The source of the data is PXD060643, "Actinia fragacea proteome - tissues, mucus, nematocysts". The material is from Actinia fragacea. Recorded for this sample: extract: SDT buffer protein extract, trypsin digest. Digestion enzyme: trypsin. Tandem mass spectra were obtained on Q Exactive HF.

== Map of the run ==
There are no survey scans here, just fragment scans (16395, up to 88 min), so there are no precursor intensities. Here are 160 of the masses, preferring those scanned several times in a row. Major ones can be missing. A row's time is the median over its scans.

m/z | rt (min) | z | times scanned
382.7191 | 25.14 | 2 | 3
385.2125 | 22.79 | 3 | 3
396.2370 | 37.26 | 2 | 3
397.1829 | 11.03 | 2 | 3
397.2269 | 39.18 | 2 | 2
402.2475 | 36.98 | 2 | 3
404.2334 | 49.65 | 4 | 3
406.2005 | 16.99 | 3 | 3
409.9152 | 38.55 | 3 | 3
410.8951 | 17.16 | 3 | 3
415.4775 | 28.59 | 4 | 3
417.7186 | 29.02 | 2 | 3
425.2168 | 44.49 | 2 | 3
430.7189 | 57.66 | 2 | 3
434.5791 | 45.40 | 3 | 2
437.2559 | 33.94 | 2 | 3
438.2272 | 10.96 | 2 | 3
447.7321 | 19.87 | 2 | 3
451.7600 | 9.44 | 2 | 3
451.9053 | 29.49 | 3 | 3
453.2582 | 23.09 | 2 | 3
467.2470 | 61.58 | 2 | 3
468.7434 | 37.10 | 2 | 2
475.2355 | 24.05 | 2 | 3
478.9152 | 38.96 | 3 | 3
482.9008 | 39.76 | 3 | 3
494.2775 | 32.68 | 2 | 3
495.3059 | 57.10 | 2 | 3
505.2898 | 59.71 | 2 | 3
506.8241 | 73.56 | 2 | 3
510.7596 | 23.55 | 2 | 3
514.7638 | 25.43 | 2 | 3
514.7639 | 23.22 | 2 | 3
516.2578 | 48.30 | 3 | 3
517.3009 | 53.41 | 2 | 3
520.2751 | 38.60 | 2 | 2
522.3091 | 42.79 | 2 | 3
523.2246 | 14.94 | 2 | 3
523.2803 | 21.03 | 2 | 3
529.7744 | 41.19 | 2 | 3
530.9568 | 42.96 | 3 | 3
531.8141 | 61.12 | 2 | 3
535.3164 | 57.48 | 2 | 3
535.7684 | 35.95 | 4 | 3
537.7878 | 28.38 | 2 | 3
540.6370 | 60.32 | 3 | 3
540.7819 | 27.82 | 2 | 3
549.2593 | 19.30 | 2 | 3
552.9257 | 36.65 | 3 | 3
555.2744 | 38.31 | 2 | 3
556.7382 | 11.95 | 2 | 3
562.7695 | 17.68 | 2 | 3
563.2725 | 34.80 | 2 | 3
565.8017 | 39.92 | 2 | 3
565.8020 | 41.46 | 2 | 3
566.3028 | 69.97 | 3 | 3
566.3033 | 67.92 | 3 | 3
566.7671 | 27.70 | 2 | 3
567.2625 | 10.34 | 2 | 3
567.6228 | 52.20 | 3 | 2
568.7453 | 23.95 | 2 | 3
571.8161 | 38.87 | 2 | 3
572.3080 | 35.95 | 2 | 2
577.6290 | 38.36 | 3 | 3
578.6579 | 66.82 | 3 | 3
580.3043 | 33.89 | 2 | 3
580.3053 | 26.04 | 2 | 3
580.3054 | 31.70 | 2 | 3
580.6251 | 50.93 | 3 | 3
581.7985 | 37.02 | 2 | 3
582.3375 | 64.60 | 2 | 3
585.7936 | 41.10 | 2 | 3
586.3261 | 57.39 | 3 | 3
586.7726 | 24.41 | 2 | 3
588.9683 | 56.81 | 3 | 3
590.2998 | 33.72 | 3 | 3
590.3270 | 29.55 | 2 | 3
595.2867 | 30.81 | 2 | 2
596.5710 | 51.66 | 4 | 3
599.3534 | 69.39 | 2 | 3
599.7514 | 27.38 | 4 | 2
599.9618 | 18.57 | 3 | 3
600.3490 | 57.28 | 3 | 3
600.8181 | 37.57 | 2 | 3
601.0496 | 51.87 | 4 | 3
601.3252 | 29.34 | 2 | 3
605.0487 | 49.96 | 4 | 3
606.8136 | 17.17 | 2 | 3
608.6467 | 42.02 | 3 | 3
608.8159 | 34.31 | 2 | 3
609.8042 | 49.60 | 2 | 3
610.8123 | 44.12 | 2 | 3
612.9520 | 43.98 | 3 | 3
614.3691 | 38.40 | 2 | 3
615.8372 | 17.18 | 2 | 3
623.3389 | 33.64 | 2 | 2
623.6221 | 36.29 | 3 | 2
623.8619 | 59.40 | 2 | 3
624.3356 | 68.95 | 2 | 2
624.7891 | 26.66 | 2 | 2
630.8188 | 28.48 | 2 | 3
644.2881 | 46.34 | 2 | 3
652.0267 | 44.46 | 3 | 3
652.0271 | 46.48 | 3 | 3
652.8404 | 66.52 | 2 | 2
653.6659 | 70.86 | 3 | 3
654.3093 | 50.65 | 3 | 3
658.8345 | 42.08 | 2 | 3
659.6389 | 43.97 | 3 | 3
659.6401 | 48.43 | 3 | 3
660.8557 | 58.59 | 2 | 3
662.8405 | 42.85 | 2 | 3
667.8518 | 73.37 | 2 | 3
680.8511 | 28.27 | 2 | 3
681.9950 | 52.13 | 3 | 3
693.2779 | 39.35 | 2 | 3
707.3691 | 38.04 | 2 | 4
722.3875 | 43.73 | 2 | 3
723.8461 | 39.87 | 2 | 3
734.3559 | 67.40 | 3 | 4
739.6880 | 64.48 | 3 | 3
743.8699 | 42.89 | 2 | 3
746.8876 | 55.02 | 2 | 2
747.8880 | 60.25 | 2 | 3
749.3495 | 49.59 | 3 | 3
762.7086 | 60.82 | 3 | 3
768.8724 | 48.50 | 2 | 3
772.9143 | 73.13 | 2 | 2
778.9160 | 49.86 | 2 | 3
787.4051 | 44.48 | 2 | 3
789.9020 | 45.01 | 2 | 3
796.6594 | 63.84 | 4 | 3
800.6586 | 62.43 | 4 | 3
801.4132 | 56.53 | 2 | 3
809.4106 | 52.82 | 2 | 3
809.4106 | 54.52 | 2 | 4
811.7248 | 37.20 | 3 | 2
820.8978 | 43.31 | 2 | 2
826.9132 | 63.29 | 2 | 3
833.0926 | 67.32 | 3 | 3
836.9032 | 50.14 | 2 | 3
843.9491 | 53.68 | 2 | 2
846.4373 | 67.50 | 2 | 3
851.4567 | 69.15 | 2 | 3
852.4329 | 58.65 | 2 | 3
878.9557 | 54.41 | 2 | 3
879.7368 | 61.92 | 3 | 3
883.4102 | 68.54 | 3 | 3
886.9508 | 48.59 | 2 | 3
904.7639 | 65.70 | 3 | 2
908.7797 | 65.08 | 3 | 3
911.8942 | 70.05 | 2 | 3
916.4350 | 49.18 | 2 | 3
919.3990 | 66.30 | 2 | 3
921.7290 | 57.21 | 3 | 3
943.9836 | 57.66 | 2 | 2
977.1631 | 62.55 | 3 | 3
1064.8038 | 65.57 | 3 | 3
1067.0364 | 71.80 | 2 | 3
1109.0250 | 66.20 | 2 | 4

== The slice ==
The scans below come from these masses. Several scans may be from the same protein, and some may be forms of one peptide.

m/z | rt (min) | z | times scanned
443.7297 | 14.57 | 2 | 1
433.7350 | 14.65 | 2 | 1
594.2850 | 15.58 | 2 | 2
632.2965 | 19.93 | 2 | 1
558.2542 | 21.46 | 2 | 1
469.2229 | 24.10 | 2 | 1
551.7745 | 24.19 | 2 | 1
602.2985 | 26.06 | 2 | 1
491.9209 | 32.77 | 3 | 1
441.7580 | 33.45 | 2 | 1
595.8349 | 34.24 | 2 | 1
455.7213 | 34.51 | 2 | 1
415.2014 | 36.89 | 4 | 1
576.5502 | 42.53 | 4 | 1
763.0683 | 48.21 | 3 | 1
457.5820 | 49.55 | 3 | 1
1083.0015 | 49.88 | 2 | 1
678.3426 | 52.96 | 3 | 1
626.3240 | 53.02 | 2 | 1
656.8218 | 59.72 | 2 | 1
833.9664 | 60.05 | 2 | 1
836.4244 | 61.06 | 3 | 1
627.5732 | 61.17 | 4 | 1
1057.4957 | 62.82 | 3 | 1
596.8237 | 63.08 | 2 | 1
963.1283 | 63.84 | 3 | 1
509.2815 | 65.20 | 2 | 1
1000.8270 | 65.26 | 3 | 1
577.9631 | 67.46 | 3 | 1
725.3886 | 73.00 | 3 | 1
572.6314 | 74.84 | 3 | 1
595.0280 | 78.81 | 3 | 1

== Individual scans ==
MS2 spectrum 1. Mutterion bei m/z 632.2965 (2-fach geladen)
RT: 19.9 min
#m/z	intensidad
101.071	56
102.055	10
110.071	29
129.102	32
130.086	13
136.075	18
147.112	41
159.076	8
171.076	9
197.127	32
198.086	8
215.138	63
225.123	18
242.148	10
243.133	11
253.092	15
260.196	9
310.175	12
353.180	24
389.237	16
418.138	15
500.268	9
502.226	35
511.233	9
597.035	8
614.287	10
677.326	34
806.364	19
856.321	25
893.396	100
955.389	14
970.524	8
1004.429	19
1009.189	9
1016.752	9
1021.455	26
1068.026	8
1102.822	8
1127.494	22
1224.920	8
Ions assigned:
- Imm-Q, 101.071
- a1, 102.055
- y1-H2O, 129.102
- y1-NH3, 130.086
- y1, 147.112
- a2, 215.138
- b2-H2O, 225.123
- int LQ, 242.148
- b2, 243.133
- y2, 260.196
- b3-H2O, 353.180
- y3, 389.237
- int EC[+57.0215]Q, 418.138
- y4-NH3, 500.268
- y8-H2O(2+), 502.226
- y8(2+), 511.233
- y5, 677.326
- y6, 806.364
- y7, 893.396
- y8-NH3, 1004.429
- y8, 1021.455
Peptide call: ELQSEC[+57.0215]QELK
Match probability: 0.99
From: Lamin-A-like isoform X2 (LOC116306100, A0A6P8IXY5, Actinia tenebrosa)

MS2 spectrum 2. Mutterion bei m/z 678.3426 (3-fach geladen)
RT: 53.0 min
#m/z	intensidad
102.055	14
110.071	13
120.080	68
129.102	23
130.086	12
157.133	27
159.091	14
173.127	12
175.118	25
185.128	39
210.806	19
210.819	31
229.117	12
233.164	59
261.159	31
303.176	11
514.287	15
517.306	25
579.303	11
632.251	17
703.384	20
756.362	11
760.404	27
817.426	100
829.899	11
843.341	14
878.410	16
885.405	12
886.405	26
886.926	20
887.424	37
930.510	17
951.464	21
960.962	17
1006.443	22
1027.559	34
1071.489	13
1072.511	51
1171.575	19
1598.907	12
Ions assigned:
- Imm-E, 102.055
- Imm-F, 120.080
- Imm-W, 159.091
- y1, 175.118
- a2, 233.164
- b2, 261.159
- y2, 303.176
- y9(2+), 514.287
- y4, 517.306
- y5, 703.384
- y6, 760.404
- y7, 817.426
- y15(2+), 829.899
- y16-NH3(2+), 878.410
- y16(2+), 886.926
- y16(2+) 13C, 887.424
- y8, 930.510
- y17-H2O(2+), 951.464
- b9, 1006.443
- y9, 1027.559
Peptide call: LFNSGDKDEPLGGWTIQR
Match probability: 0.99
From: Lamin-A-like isoform X2 (LOC116306100, A0A6P8IXY5, Actinia tenebrosa)

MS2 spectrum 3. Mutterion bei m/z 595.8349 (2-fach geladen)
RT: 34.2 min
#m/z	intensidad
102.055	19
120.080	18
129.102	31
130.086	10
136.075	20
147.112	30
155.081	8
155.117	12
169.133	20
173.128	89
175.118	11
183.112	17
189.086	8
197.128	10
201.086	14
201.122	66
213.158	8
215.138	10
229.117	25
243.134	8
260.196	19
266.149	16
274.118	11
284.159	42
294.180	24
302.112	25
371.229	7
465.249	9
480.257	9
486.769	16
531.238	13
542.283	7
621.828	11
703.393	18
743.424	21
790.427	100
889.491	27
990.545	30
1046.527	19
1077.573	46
Ions assigned:
- Imm-E, 102.055
- y1-H2O, 129.102
- y1-NH3, 130.086
- y1, 147.112
- a2, 173.128
- b2-H2O, 183.112
- int ST, 189.086
- b2, 201.122
- int LE-CO, 215.138
- int LE, 243.134
- y2, 260.196
- b3-H2O, 284.159
- y3-H2O, 371.229
- y9-H2O(2+), 486.769
- y6, 703.393
- y7, 790.427
- y8, 889.491
- y9, 990.545
- y10, 1077.573
Peptide call: ISTVSSNLELK
Match probability: 0.99
From: SH3 domain-binding glutamic acid-rich-like protein 3 (LOC116303172, A0A6P8IQ09, Actinia tenebrosa)

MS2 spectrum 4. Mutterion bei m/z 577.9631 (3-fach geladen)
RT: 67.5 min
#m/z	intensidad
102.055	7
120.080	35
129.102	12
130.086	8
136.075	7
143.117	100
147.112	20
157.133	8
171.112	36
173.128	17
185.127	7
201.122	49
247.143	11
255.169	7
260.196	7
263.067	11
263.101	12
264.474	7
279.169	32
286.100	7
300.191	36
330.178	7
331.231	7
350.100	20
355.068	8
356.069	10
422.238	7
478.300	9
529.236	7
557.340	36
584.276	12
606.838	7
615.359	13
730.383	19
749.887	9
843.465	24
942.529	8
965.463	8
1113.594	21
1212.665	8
Ions assigned:
- Imm-F, 120.080
- y1-H2O, 129.102
- y1-NH3, 130.086
- a2, 143.117
- y1, 147.112
- int AL-CO, 157.133
- b2, 171.112
- int LS-CO, 173.128
- int AL, 185.127
- int LS, 201.122
- y2, 260.196
- int DM[+15.9949], 263.067
- y3, 331.231
- int SDM[+15.9949], 350.100
- y7(2+), 422.238
- y4, 478.300
- y11(2+), 606.838
- y5, 615.359
- y6, 730.383
- y7, 843.465
- y8, 942.529
- y10, 1113.594
- y11, 1212.665
Peptide call: GLSDM[+15.9949]VGNVIDHFALK
Match probability: 0.99
From: Uncharacterized protein ZK1073.1-like (LOC116302426, A0A6P8IKT5, Actinia tenebrosa)

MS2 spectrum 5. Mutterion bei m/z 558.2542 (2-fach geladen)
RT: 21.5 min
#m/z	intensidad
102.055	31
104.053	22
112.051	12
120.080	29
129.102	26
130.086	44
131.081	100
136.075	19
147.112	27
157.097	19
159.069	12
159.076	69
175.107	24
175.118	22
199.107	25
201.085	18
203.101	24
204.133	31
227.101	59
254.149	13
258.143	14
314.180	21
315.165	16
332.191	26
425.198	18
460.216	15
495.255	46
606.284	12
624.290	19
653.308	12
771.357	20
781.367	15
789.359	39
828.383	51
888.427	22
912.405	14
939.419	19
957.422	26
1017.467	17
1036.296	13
Ions assigned:
- Imm-E, 102.055
- Imm-F, 120.080
- y1-H2O, 129.102
- y1-NH3, 130.086
- a2, 131.081
- Imm-Y, 136.075
- y1, 147.112
- b2, 159.076
- int AE, 201.085
- y2, 204.133
- y3-H2O, 314.180
- y3-NH3, 315.165
- y3, 332.191
- y4, 495.255
- y5-H2O, 606.284
- y5, 624.290
- y6, 771.357
- y7, 828.383
- y8-H2O, 939.419
- y8, 957.422
Peptide call: SAEGFEYQGK
Match probability: 0.99
From: Src substrate cortactin-like (LOC116293864, A0A6P8HNF6, Actinia tenebrosa)

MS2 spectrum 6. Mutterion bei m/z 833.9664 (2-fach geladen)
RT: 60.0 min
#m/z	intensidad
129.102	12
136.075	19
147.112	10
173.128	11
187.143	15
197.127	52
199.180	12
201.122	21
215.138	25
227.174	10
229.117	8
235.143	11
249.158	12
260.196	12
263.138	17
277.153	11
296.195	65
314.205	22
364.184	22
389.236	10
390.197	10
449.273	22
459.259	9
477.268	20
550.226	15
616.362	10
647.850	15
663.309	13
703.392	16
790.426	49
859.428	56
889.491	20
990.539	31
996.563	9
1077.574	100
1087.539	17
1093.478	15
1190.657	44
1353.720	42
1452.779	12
Against scan 3, the neutral mass is about 476.26 Da heavier. Shared peaks include scan 3's y1, y2, y6, y7, y8, y9 and y10.
Ions assigned:
- y1-H2O, 129.102
- Imm-Y, 136.075
- y1, 147.112
- int TV-CO, 173.128
- a2, 187.143
- b2-H2O, 197.127
- int TV, 201.122
- b2, 215.138
- int VY-CO, 235.143
- int YI-CO, 249.158
- y2, 260.196
- int VY, 263.138
- int YI, 277.153
- b3-H2O, 296.195
- b3, 314.205
- int TVY, 364.184
- y3, 389.236
- a4, 449.273
- b4-H2O, 459.259
- b4, 477.268
- y5, 616.362
- y6, 703.392
- y7, 790.426
- y8, 889.491
- y9, 990.539
- y10, 1077.574
- y11, 1190.657
- y12, 1353.720
- y13, 1452.779
Peptide call: ITVYISTVSSNLELK
Match probability: 0.99
From: SH3 domain-binding glutamic acid-rich-like protein 3 (LOC116303172, A0A6P8IQ09, Actinia tenebrosa)
Another precursor seems to contribute: LLNAIKDVESQTVEVPVIC[+57.0215]GGEK (3+), giving b2 227.174, y4 390.197, y5 550.226, y6 663.309, y8 859.428, b9 996.563, y10 1087.539

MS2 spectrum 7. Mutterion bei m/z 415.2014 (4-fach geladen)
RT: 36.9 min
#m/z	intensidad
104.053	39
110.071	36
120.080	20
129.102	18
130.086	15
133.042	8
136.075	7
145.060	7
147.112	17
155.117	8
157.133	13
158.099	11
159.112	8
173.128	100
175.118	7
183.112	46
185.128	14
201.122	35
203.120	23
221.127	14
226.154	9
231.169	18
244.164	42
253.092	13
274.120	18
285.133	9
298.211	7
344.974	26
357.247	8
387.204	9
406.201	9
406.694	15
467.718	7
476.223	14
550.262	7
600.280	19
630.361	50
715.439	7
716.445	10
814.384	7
Ions assigned:
- Imm-M, 104.053
- Imm-H, 110.071
- Imm-F, 120.080
- y1-H2O, 129.102
- y1-NH3, 130.086
- y1, 147.112
- a2, 201.122
- y5-NH3(2+), 285.133
- y8-NH3(2+), 467.718
- y8(2+), 476.223
- y10(2+), 600.280
- y7, 814.384
Peptide call: EVMVTFHDIGMNHK
Match probability: 0.90
From: Uncharacterized protein ZK1073.1-like (LOC116302426, A0A6P8IKT5, Actinia tenebrosa)

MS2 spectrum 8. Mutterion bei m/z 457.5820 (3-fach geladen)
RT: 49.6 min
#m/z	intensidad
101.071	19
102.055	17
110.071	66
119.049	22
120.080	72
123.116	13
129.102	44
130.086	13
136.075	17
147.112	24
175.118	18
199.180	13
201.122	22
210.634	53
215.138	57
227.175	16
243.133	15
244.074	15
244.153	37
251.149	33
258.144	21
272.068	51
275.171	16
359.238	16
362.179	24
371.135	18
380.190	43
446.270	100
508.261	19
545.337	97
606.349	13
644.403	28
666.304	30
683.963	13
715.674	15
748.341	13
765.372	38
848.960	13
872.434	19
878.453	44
Ions assigned:
- Imm-Q, 101.071
- Imm-E, 102.055
- Imm-H, 110.071
- Imm-F, 120.080
- y1-H2O, 129.102
- y1-NH3, 130.086
- y1, 147.112
- a2, 215.138
- b2, 243.133
- y2-NH3, 258.144
- y2, 275.171
- int ELH-H2O, 362.179
- int ELH, 380.190
- y8(2+), 508.261
- b5, 606.349
- y5, 666.304
- y6-NH3, 748.341
- y6, 765.372
- y7, 878.453
Peptide call: LELHLVDEFQK
Match probability: 0.99
From: Vacuolar protein sorting-associated protein 35 (LOC116306444, A0A6P8IYX6, Actinia tenebrosa)

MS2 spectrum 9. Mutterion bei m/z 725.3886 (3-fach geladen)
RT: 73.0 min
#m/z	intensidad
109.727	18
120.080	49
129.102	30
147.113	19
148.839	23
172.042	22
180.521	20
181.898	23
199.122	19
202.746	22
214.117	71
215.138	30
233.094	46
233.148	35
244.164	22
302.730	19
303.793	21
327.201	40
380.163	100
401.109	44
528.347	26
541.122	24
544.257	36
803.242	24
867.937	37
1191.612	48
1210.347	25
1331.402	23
Ions assigned:
- Imm-F, 120.080
- y1-H2O, 129.102
- y1, 147.113
- b2, 214.117
- y2, 244.164
- b3, 327.201
- y5, 528.347
- y15(2+), 867.937
- y10, 1191.612
Peptide call: VNLLSDLDIC[+57.0215]QEVFGVKPK
Match probability: 0.90
From: Thymus-specific serine protease-like isoform X1 (LOC116291661, A0A6P8HII0, Actinia tenebrosa)

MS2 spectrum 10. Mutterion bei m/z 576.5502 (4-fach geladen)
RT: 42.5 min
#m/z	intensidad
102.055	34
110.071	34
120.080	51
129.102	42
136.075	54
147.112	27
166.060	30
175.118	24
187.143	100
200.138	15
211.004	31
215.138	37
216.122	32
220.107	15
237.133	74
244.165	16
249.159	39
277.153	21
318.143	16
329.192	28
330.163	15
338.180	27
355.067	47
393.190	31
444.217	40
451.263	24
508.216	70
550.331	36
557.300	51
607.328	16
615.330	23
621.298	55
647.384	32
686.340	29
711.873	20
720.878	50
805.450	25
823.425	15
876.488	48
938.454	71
Ions assigned:
- Imm-E, 102.055
- Imm-H, 110.071
- y1, 175.118
- b2, 237.133
- y3-CH4SO, 329.192
- b3, 338.180
- y3, 393.190
- y4-CH4SO, 444.217
- b4, 451.263
- y4, 508.216
- b5, 550.331
- y5-CH4SO, 557.300
- b11(2+), 615.330
- y5, 621.298
- y6-CH4SO, 686.340
- b13-H2O(2+), 711.873
- b13(2+), 720.878
Peptide call: VHTIVISVQHDPNIELDAM[+15.9949]R
Match probability: 0.99
From: S-adenosylmethionine synthase (LOC116303935, A0A6P8IT12, Actinia tenebrosa)

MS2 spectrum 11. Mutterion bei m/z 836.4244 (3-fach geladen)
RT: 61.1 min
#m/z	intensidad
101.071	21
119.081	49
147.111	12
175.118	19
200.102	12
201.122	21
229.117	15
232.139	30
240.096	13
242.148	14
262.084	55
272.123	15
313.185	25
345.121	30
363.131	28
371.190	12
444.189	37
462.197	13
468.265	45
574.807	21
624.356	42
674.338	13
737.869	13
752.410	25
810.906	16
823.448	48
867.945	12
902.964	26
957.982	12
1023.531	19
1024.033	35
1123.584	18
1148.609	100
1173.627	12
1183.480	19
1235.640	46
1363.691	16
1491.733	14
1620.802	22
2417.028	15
Ions assigned:
- Imm-Q, 101.071
- y1, 175.118
- int QA, 200.102
- int TV, 201.122
- int DI, 229.117
- y2, 232.139
- int LQ, 242.148
- b2, 262.084
- int LQA, 313.185
- b3-H2O, 345.121
- b3, 363.131
- int IEQ, 371.190
- b4-H2O, 444.189
- b4, 462.197
- y4, 468.265
- y11(2+), 574.807
- y6, 624.356
- y14-NH3(2+), 737.869
- y7, 752.410
- y15(2+), 810.906
- y8, 823.448
- y17(2+), 902.964
- y18-H2O(2+), 957.982
- y19(2+), 1023.531
- y19(2+) 13C, 1024.033
- y21(2+), 1123.584
- y11, 1148.609
- y12, 1235.640
- y13, 1363.691
- y15, 1620.802
Peptide call: TC[+57.0215]TVLQAIEQQSPDIAQGVHVGR
Match probability: 0.99
From: S-adenosylmethionine synthase (LOC116303935, A0A6P8IT12, Actinia tenebrosa)

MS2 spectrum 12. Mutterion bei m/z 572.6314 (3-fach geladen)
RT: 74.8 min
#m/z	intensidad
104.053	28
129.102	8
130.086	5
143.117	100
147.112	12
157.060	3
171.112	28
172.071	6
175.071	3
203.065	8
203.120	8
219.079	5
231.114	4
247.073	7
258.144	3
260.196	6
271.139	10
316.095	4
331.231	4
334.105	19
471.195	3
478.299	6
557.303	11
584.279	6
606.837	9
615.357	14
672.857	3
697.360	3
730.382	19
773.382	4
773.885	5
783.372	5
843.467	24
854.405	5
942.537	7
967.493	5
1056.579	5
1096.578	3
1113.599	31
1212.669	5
Against scan 4, this peptide measures about 16.00 Da lighter. Recurring here: scan 4's y4, y5, y6, y7, y8, y10, y11 and y11(2+).
Ions assigned:
- Imm-M, 104.053
- y1-H2O, 129.102
- y1-NH3, 130.086
- a2, 143.117
- y1, 147.112
- b2, 171.112
- int GN, 172.071
- int SD-CO, 175.071
- int SD, 203.065
- int MV-CO, 203.120
- int DM-CO, 219.079
- int MV, 231.114
- int DM, 247.073
- b3, 258.144
- y2, 260.196
- int VGN, 271.139
- int SDM-H2O, 316.095
- y3, 331.231
- int SDM, 334.105
- int DHFA, 471.195
- y4, 478.299
- y10(2+), 557.303
- y11(2+), 606.837
- y5, 615.357
- y6, 730.382
- y14(2+), 773.382
- y14(2+) 13C, 773.885
- y7, 843.467
- y8, 942.537
- y9, 1056.579
- y10-NH3, 1096.578
- y10, 1113.599
- y11, 1212.669
Peptide call: GLSDMVGNVIDHFALK
Match probability: 0.99
From: Uncharacterized protein ZK1073.1-like (LOC116302426, A0A6P8IKT5, Actinia tenebrosa)

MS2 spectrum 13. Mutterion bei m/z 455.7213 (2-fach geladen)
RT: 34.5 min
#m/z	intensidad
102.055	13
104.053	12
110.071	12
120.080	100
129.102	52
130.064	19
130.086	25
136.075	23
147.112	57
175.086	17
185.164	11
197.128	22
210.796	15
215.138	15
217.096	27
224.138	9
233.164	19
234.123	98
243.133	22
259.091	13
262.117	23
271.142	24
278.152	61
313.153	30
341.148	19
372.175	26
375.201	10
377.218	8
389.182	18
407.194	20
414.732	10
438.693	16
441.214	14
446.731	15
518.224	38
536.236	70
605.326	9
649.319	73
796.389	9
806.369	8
Ions assigned:
- Imm-E, 102.055
- Imm-M, 104.053
- Imm-F, 120.080
- y1-H2O, 129.102
- y1-NH3, 130.086
- y1, 147.112
- int IE-CO, 215.138
- a2, 234.123
- int IE, 243.133
- int EE, 259.091
- b2, 262.117
- y2, 278.152
- int IEE, 372.175
- b3, 375.201
- y3-H2O, 389.182
- y3, 407.194
- y4-H2O, 518.224
- y4, 536.236
- y5, 649.319
- y6, 796.389
Peptide call: NFIEEMK
Match probability: 0.99
From: Uncharacterized protein ZK1073.1-like (LOC116302426, A0A6P8IKT5, Actinia tenebrosa)

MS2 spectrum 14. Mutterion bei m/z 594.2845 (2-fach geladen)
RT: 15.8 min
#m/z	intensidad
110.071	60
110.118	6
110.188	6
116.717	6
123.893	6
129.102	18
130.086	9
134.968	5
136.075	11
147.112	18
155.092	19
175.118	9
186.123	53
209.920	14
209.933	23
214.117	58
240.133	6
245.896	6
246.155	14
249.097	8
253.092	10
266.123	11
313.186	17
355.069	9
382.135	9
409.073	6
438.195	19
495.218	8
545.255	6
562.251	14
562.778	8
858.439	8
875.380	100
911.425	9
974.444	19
Ions assigned:
- y1, 175.118
- a2, 186.123
- b2, 214.117
- y2, 246.155
- b3, 313.186
- y8(2+), 438.195
- y5, 562.251
- y8, 875.380
- y9, 974.444
Peptide call: NVVPTDSNDAR
Match probability: 0.99
From: Uncharacterized protein LOC116306956 (LOC116306956, A0A6P8J6W2, Actinia tenebrosa)

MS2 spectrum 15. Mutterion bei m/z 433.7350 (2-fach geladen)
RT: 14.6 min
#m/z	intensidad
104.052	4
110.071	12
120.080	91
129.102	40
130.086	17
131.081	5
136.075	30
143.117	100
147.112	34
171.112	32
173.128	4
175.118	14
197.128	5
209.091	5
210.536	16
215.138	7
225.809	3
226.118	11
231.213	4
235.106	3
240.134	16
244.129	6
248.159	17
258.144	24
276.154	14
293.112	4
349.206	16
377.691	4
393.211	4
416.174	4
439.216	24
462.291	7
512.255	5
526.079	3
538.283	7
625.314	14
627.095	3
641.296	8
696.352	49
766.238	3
Ions assigned:
- y1-H2O, 129.102
- y1-NH3, 130.086
- Imm-Y, 136.075
- a2, 143.117
- y1, 147.112
- b2, 171.112
- y2-H2O, 258.144
- y2, 276.154
- int YE, 293.112
- y3, 439.216
- y4, 538.283
- y5, 625.314
- y6, 696.352
Peptide call: AVASVYEK
Match probability: 0.99
From: Glyoxalase 3-like (LOC116288450, A0A6P8HEU5, Actinia tenebrosa)

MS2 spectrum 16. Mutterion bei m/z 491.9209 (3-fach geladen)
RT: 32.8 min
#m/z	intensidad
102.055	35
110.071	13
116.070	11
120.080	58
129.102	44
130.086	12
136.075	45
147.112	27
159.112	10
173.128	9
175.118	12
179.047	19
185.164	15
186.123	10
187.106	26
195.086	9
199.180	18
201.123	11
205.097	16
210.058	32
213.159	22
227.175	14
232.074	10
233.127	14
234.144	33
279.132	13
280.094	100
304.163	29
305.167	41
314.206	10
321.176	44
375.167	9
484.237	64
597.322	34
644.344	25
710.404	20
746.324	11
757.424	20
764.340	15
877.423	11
Ions assigned:
- Imm-E, 102.055
- Imm-F, 120.080
- y1-H2O, 129.102
- y1-NH3, 130.086
- Imm-Y, 136.075
- y1, 147.112
- y2, 234.144
- y3, 321.176
- y4, 484.237
- y5, 597.322
- y6, 710.404
- b6-H2O, 746.324
- b6, 764.340
- b7, 877.423
Peptide call: FKEETELLYSSK
Match probability: 0.99
From: Lamin-A-like isoform X2 (LOC116306100, A0A6P8IXY5, Actinia tenebrosa)

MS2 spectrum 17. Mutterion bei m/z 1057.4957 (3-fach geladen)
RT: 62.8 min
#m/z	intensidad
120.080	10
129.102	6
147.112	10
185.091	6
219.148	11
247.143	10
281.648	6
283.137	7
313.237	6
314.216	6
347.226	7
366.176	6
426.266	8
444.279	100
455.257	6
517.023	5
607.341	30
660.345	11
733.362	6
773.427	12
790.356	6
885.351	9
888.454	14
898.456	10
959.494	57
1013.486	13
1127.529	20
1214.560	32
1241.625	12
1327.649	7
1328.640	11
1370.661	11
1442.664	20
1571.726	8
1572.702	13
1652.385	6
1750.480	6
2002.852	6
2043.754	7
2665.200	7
Ions assigned:
- Imm-F, 120.080
- y1-H2O, 129.102
- y1, 147.112
- int PS, 185.091
- a2, 219.148
- b2, 247.143
- int PGQ, 283.137
- y3, 347.226
- int HID, 366.176
- y4-H2O, 426.266
- y4, 444.279
- y5, 607.341
- b5, 660.345
- b6, 773.427
- b7, 888.454
- y7, 898.456
- b8, 959.494
- y8, 1013.486
- y9, 1127.529
- y10, 1214.560
- b11, 1241.625
- y11, 1327.649
- b12, 1370.661
- y12, 1442.664
- y13, 1571.726
Peptide call: FVIYHIDAPGQETGAEDLSNDYQYPSLK
Match probability: 0.90
From: Uncharacterized protein ZK1073.1-like (LOC116302426, A0A6P8IKT5, Actinia tenebrosa)

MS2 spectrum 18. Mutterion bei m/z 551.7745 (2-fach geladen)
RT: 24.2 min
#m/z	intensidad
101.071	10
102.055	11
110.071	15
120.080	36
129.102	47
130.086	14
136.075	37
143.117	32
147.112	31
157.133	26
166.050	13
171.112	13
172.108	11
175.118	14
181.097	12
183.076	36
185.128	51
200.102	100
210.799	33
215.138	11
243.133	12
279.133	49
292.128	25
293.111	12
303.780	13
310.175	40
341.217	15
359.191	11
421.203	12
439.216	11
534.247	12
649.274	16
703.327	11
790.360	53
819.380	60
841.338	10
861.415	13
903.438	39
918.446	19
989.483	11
Ions assigned:
- Imm-Q, 101.071
- Imm-E, 102.055
- y1-H2O, 129.102
- y1-NH3, 130.086
- Imm-Y, 136.075
- y1, 147.112
- a2, 172.108
- b2-NH3, 183.076
- b2, 200.102
- y2, 310.175
- y3-H2O, 421.203
- y3, 439.216
- y5, 703.327
- y6, 790.360
- y7, 903.438
Peptide call: AQISTYEYK
Match probability: 0.99
From: GPI-anchored protein pfl2 (LOC116288024, A0A6P8H562, Actinia tenebrosa)

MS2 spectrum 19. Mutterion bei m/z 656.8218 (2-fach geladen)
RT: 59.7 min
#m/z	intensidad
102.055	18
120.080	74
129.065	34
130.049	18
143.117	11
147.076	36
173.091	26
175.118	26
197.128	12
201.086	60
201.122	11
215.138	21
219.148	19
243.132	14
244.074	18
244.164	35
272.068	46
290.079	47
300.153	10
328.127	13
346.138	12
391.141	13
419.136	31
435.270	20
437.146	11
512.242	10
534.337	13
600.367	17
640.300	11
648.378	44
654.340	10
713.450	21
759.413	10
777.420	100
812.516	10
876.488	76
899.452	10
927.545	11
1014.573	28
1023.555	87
Ions assigned:
- a1, 102.055
- Imm-F, 120.080
- y1, 175.118
- b2-H2O, 272.068
- b2, 290.079
- b3-H2O, 419.136
- y3, 435.270
- b3, 437.146
- y4, 534.337
- y5, 648.378
- y6-H2O, 759.413
- y6, 777.420
- y7, 876.488
- y8, 1023.555
Peptide call: EC[+57.0215]FVENVFLR
Match probability: 0.99
From: Integrin alpha-6-like isoform X1 (LOC116297962, A0A6P8IBG7, Actinia tenebrosa)

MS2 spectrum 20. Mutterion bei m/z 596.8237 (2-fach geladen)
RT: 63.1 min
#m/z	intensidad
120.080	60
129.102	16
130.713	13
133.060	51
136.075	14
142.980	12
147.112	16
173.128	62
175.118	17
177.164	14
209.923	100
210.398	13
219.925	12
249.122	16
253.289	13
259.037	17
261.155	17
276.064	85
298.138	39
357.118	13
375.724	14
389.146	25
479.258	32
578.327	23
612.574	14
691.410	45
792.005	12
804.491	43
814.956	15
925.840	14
Ions assigned:
- Imm-F, 120.080
- y1-H2O, 129.102
- y1, 147.112
- y2, 261.155
- b2, 276.064
- b3, 389.146
- y4, 479.258
- y5, 578.327
- y6, 691.410
- y7, 804.491
Peptide call: DC[+57.0215]IILVFANK
Match probability: 0.99
From: ADP-ribosylation factor 6 (LOC116297302, A0A6P8HYD7, Actinia tenebrosa)

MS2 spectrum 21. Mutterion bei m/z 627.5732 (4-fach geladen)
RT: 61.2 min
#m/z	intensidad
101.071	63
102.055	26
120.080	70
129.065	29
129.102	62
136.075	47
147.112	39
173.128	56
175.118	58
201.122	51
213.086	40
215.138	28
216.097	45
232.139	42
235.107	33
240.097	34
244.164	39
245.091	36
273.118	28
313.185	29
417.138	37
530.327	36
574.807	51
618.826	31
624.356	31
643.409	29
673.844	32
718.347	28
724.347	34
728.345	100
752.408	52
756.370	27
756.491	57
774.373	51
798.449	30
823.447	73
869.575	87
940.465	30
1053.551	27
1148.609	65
Same neutral mass as scan 11, at another charge and at about the same time. Shared peaks include that scan's y1, y2, y6, y7, y8, y11 and y11(2+).
Ions assigned:
- Imm-Q, 101.071
- Imm-E, 102.055
- y1, 175.118
- y2, 232.139
- int LQA, 313.185
- y11(2+), 574.807
- y6, 624.356
- y13-NH3(2+), 673.844
- y7, 752.408
- b7-H2O, 756.370
- b7, 774.373
- y8, 823.447
- y11, 1148.609
Peptide call: TC[+57.0215]TVLQAIEQQSPDIAQGVHVGR
Match probability: 0.90
From: S-adenosylmethionine synthase (LOC116303935, A0A6P8IT12, Actinia tenebrosa)

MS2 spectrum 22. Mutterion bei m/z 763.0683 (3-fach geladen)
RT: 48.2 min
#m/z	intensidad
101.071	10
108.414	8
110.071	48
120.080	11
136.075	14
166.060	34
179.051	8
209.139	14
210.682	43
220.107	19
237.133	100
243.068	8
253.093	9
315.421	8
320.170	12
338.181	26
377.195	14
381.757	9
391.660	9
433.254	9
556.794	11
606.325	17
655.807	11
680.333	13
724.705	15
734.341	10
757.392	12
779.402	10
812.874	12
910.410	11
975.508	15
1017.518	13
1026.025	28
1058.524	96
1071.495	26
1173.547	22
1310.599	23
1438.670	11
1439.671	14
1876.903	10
Relative to scan 10, the neutral mass is about 15.99 Da lighter. The peaks in common include scan 10's b2 and b3. Moved by the same mass: that scan's y3 to 377.195.
Ions assigned:
- Imm-Q, 101.071
- Imm-H, 110.071
- a2, 209.139
- b2, 237.133
- int HD, 253.093
- b3-H2O, 320.170
- b3, 338.181
- y3, 377.195
- b4-H2O, 433.254
- b11-H2O(2+), 606.325
- y11(2+), 655.807
- y6, 734.341
- p-NH3(3+), 757.392
- y14(2+), 812.874
- y17(2+), 975.508
- y18-NH3(2+), 1017.518
- y18(2+), 1026.025
- y9, 1058.524
- y10, 1173.547
- y11, 1310.599
- y12, 1438.670
- y12 13C, 1439.671
Peptide call: VHTIVISVQHDPNIELDAMR
Match probability: 0.90
From: S-adenosylmethionine synthase (LOC116303935, A0A6P8IT12, Actinia tenebrosa)

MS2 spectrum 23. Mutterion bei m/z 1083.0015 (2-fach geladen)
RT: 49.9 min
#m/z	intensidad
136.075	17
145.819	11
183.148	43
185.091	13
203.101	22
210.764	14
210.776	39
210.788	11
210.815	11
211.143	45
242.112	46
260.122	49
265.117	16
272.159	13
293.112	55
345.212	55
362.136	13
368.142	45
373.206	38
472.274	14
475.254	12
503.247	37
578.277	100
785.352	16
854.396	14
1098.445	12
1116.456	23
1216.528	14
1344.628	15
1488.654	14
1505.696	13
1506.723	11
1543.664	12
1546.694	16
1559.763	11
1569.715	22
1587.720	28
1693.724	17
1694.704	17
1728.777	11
Ions assigned: -
Peptide call: none found

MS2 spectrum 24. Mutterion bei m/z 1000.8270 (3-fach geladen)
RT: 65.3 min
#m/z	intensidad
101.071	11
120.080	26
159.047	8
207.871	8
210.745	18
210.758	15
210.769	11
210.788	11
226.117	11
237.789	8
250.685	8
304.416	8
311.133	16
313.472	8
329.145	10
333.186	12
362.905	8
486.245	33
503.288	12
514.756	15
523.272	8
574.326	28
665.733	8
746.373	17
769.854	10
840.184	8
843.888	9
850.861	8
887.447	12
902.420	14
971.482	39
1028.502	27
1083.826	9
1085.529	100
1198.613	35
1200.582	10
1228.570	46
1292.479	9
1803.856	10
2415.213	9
Ions assigned:
- Imm-Q, 101.071
- Imm-F, 120.080
- int QP, 226.117
- int PSGS, 329.145
- y3, 333.186
- y10(2+), 486.245
- y5, 503.288
- y11(2+), 514.756
- y6, 574.326
- y8, 746.373
- b14-H2O(2+), 769.854
- b15-NH3(2+), 843.888
- y10, 971.482
- y11, 1028.502
- y12, 1085.529
- y13, 1198.613
- a10, 1200.582
- b10, 1228.570
Peptide call: LDEDTIYHLQPSGSFVIGGPQGDAGLTGR
Match probability: 0.90
From: S-adenosylmethionine synthase (LOC116303935, A0A6P8IT12, Actinia tenebrosa)

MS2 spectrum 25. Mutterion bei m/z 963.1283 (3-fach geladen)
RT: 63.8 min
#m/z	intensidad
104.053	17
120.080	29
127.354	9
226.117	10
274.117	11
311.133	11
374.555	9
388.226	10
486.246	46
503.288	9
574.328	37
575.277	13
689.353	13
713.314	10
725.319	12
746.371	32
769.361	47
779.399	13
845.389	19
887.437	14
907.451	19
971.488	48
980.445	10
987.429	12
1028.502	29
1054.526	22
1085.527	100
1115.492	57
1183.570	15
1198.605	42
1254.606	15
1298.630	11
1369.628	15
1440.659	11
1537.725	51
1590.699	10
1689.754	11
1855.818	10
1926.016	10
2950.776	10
Relative to scan 24, this peptide measures about 113.10 Da lighter. Recurring here: scan 24's y5, y6, y8, y10, y10(2+), y11, y12 and y13. Moved by the same mass: that scan's b10 to 1115.492 (b9 here).
Ions assigned:
- Imm-F, 120.080
- int QP, 226.117
- y10(2+), 486.246
- y5, 503.288
- y6, 574.328
- int PSGSFV, 575.277
- y7, 689.353
- b13-H2O(2+), 713.314
- y8, 746.371
- b15(2+), 845.389
- y10, 971.488
- b8, 987.429
- y11, 1028.502
- y12, 1085.527
- b9, 1115.492
- y13, 1198.605
- b14, 1590.699
- b15, 1689.754
Peptide call: DEDTIYHLQPSGSFVIGGPQGDAGLTGR
Match probability: 0.90
From: S-adenosylmethionine synthase (LOC116303935, A0A6P8IT12, Actinia tenebrosa)

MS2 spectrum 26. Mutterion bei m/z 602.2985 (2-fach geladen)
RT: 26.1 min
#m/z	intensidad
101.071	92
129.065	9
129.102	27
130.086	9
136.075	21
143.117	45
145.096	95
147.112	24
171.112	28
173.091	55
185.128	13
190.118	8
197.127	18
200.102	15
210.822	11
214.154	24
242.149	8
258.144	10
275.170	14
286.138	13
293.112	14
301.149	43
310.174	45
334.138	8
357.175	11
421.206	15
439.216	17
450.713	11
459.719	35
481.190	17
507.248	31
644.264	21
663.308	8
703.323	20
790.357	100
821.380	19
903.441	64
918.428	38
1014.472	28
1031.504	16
Compared with scan 18, this peptide measures about 101.05 Da heavier. Recurring here: that scan's y1, y2, y3, y5, y6 and y7. Shifted by that mass: that scan's b2 to 301.149 (b3 here).
Ions assigned:
- Imm-Q, 101.071
- y1-H2O, 129.102
- y1-NH3, 130.086
- Imm-Y, 136.075
- a2, 145.096
- y1, 147.112
- b2, 173.091
- int AQ, 200.102
- int QI-CO, 214.154
- int QI, 242.149
- int YE, 293.112
- b3, 301.149
- y2, 310.174
- y3-H2O, 421.206
- y3, 439.216
- int STYE, 481.190
- y8-H2O(2+), 507.248
- y5, 703.323
- y6, 790.357
- y7, 903.441
- y8-NH3, 1014.472
- y8, 1031.504
Peptide call: TAQISTYEYK
Match probability: 0.99
From: GPI-anchored protein pfl2 (LOC116288024, A0A6P8H562, Actinia tenebrosa)

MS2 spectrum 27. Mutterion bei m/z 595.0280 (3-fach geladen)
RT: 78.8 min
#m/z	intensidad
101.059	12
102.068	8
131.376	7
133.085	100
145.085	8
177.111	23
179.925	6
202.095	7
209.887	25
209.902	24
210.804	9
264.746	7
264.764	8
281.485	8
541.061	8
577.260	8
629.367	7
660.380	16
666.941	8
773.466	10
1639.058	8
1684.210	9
Ions assigned: -
Peptide call: unassigned

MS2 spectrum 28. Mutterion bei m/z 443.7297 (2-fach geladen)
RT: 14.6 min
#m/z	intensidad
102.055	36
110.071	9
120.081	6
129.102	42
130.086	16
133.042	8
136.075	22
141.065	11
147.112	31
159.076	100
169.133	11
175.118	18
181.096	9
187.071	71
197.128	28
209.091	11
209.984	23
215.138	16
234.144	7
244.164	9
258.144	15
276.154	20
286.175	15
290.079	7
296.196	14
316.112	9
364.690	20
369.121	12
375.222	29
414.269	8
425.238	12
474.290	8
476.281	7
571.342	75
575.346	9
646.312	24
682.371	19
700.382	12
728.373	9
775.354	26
Ions assigned:
- Imm-E, 102.055
- y1-H2O, 129.102
- y1-NH3, 130.086
- y1, 147.112
- a2, 159.076
- int PV-CO, 169.133
- b2, 187.071
- int PV, 197.128
- y2-H2O, 258.144
- y2, 276.154
- y5(2+), 286.175
- int PVV, 296.196
- b3, 316.112
- y3, 375.222
- int EPVV, 425.238
- y4, 474.290
- y5, 571.342
- y6-H2O, 682.371
- y6, 700.382
Peptide call: DAEPVVEK
Match probability: 0.99
From: Thioredoxin domain-containing protein 17 (LOC116288937, A0A6P8H8U9, Actinia tenebrosa)

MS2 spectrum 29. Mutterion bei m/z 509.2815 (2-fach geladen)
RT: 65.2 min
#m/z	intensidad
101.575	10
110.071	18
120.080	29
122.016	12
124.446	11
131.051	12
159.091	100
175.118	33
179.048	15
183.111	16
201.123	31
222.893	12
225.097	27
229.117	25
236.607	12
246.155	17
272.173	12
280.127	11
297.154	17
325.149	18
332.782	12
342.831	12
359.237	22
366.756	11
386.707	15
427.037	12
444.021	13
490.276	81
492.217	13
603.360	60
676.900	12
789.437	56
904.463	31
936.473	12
Ions assigned:
- Imm-W, 159.091
- y1, 175.118
- a2, 201.123
- b2, 229.117
- y2, 246.155
- y3, 359.237
- y6-NH3(2+), 386.707
- y4, 490.276
- y5, 603.360
- y6, 789.437
- y7, 904.463
Peptide call: LDWLMIAR
Match probability: 0.99
From: SPARC-like (LOC116297971, A0A6P8IBH4, Actinia tenebrosa)

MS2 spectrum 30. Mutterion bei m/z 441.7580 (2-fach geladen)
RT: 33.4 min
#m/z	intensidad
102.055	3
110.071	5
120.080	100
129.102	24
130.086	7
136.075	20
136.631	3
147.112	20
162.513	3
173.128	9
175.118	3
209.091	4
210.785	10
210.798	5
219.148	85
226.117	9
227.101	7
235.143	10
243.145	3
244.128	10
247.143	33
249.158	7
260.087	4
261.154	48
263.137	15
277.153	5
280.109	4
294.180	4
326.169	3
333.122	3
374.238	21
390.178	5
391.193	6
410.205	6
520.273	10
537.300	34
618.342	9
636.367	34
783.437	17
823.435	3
Ions assigned:
- Imm-F, 120.080
- y1-H2O, 129.102
- y1-NH3, 130.086
- Imm-Y, 136.075
- y1, 147.112
- a2, 219.148
- int VY-CO, 235.143
- y2-H2O, 243.145
- y2-NH3, 244.128
- b2, 247.143
- int YI-CO, 249.158
- y2, 261.154
- int VY, 263.137
- int YI, 277.153
- y3, 374.238
- int YIN, 391.193
- int FVY, 410.205
- y4-NH3, 520.273
- y4, 537.300
- y5, 636.367
- y6, 783.437
Peptide call: VFVYINK
Match probability: 0.99
From: Integrin alpha-6-like isoform X1 (LOC116297962, A0A6P8IBG7, Actinia tenebrosa)

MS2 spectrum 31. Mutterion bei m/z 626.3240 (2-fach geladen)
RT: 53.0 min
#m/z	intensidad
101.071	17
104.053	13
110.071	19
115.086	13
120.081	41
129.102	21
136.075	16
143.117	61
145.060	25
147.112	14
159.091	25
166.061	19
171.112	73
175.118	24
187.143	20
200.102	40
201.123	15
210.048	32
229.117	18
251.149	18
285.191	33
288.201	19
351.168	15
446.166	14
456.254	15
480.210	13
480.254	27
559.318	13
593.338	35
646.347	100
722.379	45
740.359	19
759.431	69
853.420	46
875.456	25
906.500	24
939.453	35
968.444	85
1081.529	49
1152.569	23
Ions assigned:
- Imm-M, 104.053
- Imm-Y, 136.075
- a2, 143.117
- b2, 171.112
- y1, 175.118
- int LD-CO, 201.123
- int LD, 229.117
- y4, 480.254
- y5, 593.338
- y6, 722.379
- y7, 853.420
- y8, 968.444
- y9, 1081.529
- y10, 1152.569
Peptide call: VALDMEIAAYR
Match probability: 0.99
From: Lamin-A-like isoform X2 (LOC116306100, A0A6P8IXY5, Actinia tenebrosa)

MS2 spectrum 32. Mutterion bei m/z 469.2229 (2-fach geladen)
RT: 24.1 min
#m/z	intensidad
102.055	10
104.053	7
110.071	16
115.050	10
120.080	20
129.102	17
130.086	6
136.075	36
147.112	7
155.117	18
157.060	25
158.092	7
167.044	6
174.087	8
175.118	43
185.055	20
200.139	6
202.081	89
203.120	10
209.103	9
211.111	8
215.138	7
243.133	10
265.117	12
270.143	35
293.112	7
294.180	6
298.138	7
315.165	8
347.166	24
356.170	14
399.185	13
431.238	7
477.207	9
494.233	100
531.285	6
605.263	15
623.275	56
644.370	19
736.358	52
Ions assigned:
- Imm-E, 102.055
- Imm-F, 120.080
- y1-NH3, 158.092
- a2, 174.087
- y1, 175.118
- b2-NH3, 185.055
- b2, 202.081
- int LE-CO, 215.138
- int LE, 243.133
- b3-NH3, 298.138
- b3, 315.165
- y3, 347.166
- y4-NH3, 477.207
- y4, 494.233
- y5-H2O, 605.263
- y5, 623.275
- y6, 736.358
Peptide call: SNLEFGDR
Match probability: 0.99
From: Uncharacterized protein LOC116306956 (LOC116306956, A0A6P8J6W2, Actinia tenebrosa)

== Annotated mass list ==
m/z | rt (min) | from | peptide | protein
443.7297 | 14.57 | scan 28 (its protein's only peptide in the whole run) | DAEPVVEK | Thioredoxin domain-containing protein 17 (A0A6P8H8U9) (rests on one peptide)
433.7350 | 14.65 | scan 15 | AVASVYEK | Glyoxalase 3-like (A0A6P8HEU5)
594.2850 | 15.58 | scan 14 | NVVPTDSNDAR | Uncharacterized protein LOC116306956 (A0A6P8J6W2)
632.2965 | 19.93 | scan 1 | ELQSEC[+57.0215]QELK | Lamin-A-like isoform X2 (A0A6P8IXY5)
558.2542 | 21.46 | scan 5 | SAEGFEYQGK | Src substrate cortactin-like (A0A6P8HNF6)
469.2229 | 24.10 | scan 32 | SNLEFGDR | Uncharacterized protein LOC116306956 (A0A6P8J6W2)
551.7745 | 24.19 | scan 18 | AQISTYEYK | GPI-anchored protein pfl2 (A0A6P8H562)
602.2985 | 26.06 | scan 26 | TAQISTYEYK | GPI-anchored protein pfl2 (A0A6P8H562)
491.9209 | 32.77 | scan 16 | FKEETELLYSSK | Lamin-A-like isoform X2 (A0A6P8IXY5)
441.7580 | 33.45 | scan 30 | VFVYINK | Integrin alpha-6-like isoform X1 (A0A6P8IBG7)
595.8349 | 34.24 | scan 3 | ISTVSSNLELK | SH3 domain-binding glutamic acid-rich-like protein 3 (A0A6P8IQ09)
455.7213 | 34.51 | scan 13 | NFIEEMK | Uncharacterized protein ZK1073.1-like (A0A6P8IKT5)
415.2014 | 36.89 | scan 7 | EVMVTFHDIGMNHK | Uncharacterized protein ZK1073.1-like (A0A6P8IKT5)
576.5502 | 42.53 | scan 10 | VHTIVISVQHDPNIELDAM[+15.9949]R | S-adenosylmethionine synthase (A0A6P8IT12)
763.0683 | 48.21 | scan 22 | VHTIVISVQHDPNIELDAMR | S-adenosylmethionine synthase (A0A6P8IT12)
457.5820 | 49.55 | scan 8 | LELHLVDEFQK | Vacuolar protein sorting-associated protein 35 (A0A6P8IYX6)
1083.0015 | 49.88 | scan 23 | not assigned | -
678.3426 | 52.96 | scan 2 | LFNSGDKDEPLGGWTIQR | Lamin-A-like isoform X2 (A0A6P8IXY5)
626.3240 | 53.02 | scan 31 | VALDMEIAAYR | Lamin-A-like isoform X2 (A0A6P8IXY5)
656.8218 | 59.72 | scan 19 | EC[+57.0215]FVENVFLR | Integrin alpha-6-like isoform X1 (A0A6P8IBG7)
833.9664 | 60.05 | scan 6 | ITVYISTVSSNLELK | SH3 domain-binding glutamic acid-rich-like protein 3 (A0A6P8IQ09)
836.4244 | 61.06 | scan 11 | TC[+57.0215]TVLQAIEQQSPDIAQGVHVGR | S-adenosylmethionine synthase (A0A6P8IT12)
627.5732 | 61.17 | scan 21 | TC[+57.0215]TVLQAIEQQSPDIAQGVHVGR | S-adenosylmethionine synthase (A0A6P8IT12)
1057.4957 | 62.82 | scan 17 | FVIYHIDAPGQETGAEDLSNDYQYPSLK | Uncharacterized protein ZK1073.1-like (A0A6P8IKT5)
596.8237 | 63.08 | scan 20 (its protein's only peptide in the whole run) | DC[+57.0215]IILVFANK | ADP-ribosylation factor 6 (A0A6P8HYD7) (rests on one peptide)
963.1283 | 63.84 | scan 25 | DEDTIYHLQPSGSFVIGGPQGDAGLTGR | S-adenosylmethionine synthase (A0A6P8IT12)
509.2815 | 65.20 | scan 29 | LDWLMIAR | SPARC-like (A0A6P8IBH4)
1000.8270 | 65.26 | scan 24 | LDEDTIYHLQPSGSFVIGGPQGDAGLTGR | S-adenosylmethionine synthase (A0A6P8IT12)
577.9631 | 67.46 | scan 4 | GLSDM[+15.9949]VGNVIDHFALK | Uncharacterized protein ZK1073.1-like (A0A6P8IKT5)
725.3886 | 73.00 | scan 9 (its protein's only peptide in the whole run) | VNLLSDLDIC[+57.0215]QEVFGVKPK | Thymus-specific serine protease-like isoform X1 (A0A6P8HII0) (rests on one peptide)
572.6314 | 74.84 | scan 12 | GLSDMVGNVIDHFALK | Uncharacterized protein ZK1073.1-like (A0A6P8IKT5)
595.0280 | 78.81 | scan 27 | not assigned | -

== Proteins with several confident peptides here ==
- Scans 1, 2, 16 and 31: 4 peptides of Lamin-A-like isoform X2 (LOC116306100, A0A6P8IXY5, Actinia tenebrosa). These scans cover residues 169-178, 267-278, 375-385 and 454-471 of its 573 residues.
- Scans 3 and 6: 2 peptides of SH3 domain-binding glutamic acid-rich-like protein 3 (LOC116303172, A0A6P8IQ09, Actinia tenebrosa). These scans cover residues 4-18 of its 94 residues.
- Scans 4, 7, 12, 13 and 17: 4 peptides of Uncharacterized protein ZK1073.1-like (LOC116302426, A0A6P8IKT5, Actinia tenebrosa). These scans cover residues 38-51, 70-113 and 200-206 of its 334 residues.
- Scans 10, 11, 21, 22, 24 and 25: 4 peptides of S-adenosylmethionine synthase (LOC116303935, A0A6P8IT12, Actinia tenebrosa). These scans cover residues 116-138, 213-232 and 249-277 of its 426 residues.
- Scans 14 and 32: 2 peptides of Uncharacterized protein LOC116306956 (LOC116306956, A0A6P8J6W2, Actinia tenebrosa). These scans cover residues 104-114 and 136-143 of its 147 residues.
- Scans 18 and 26: 2 peptides of GPI-anchored protein pfl2 (LOC116288024, A0A6P8H562, Actinia tenebrosa). These scans cover residues 192-201 of its 349 residues.
- Scans 19 and 30: 2 peptides of Integrin alpha-6-like isoform X1 (LOC116297962, A0A6P8IBG7, Actinia tenebrosa). These scans cover residues 365-371 and 592-601 of its 1100 residues.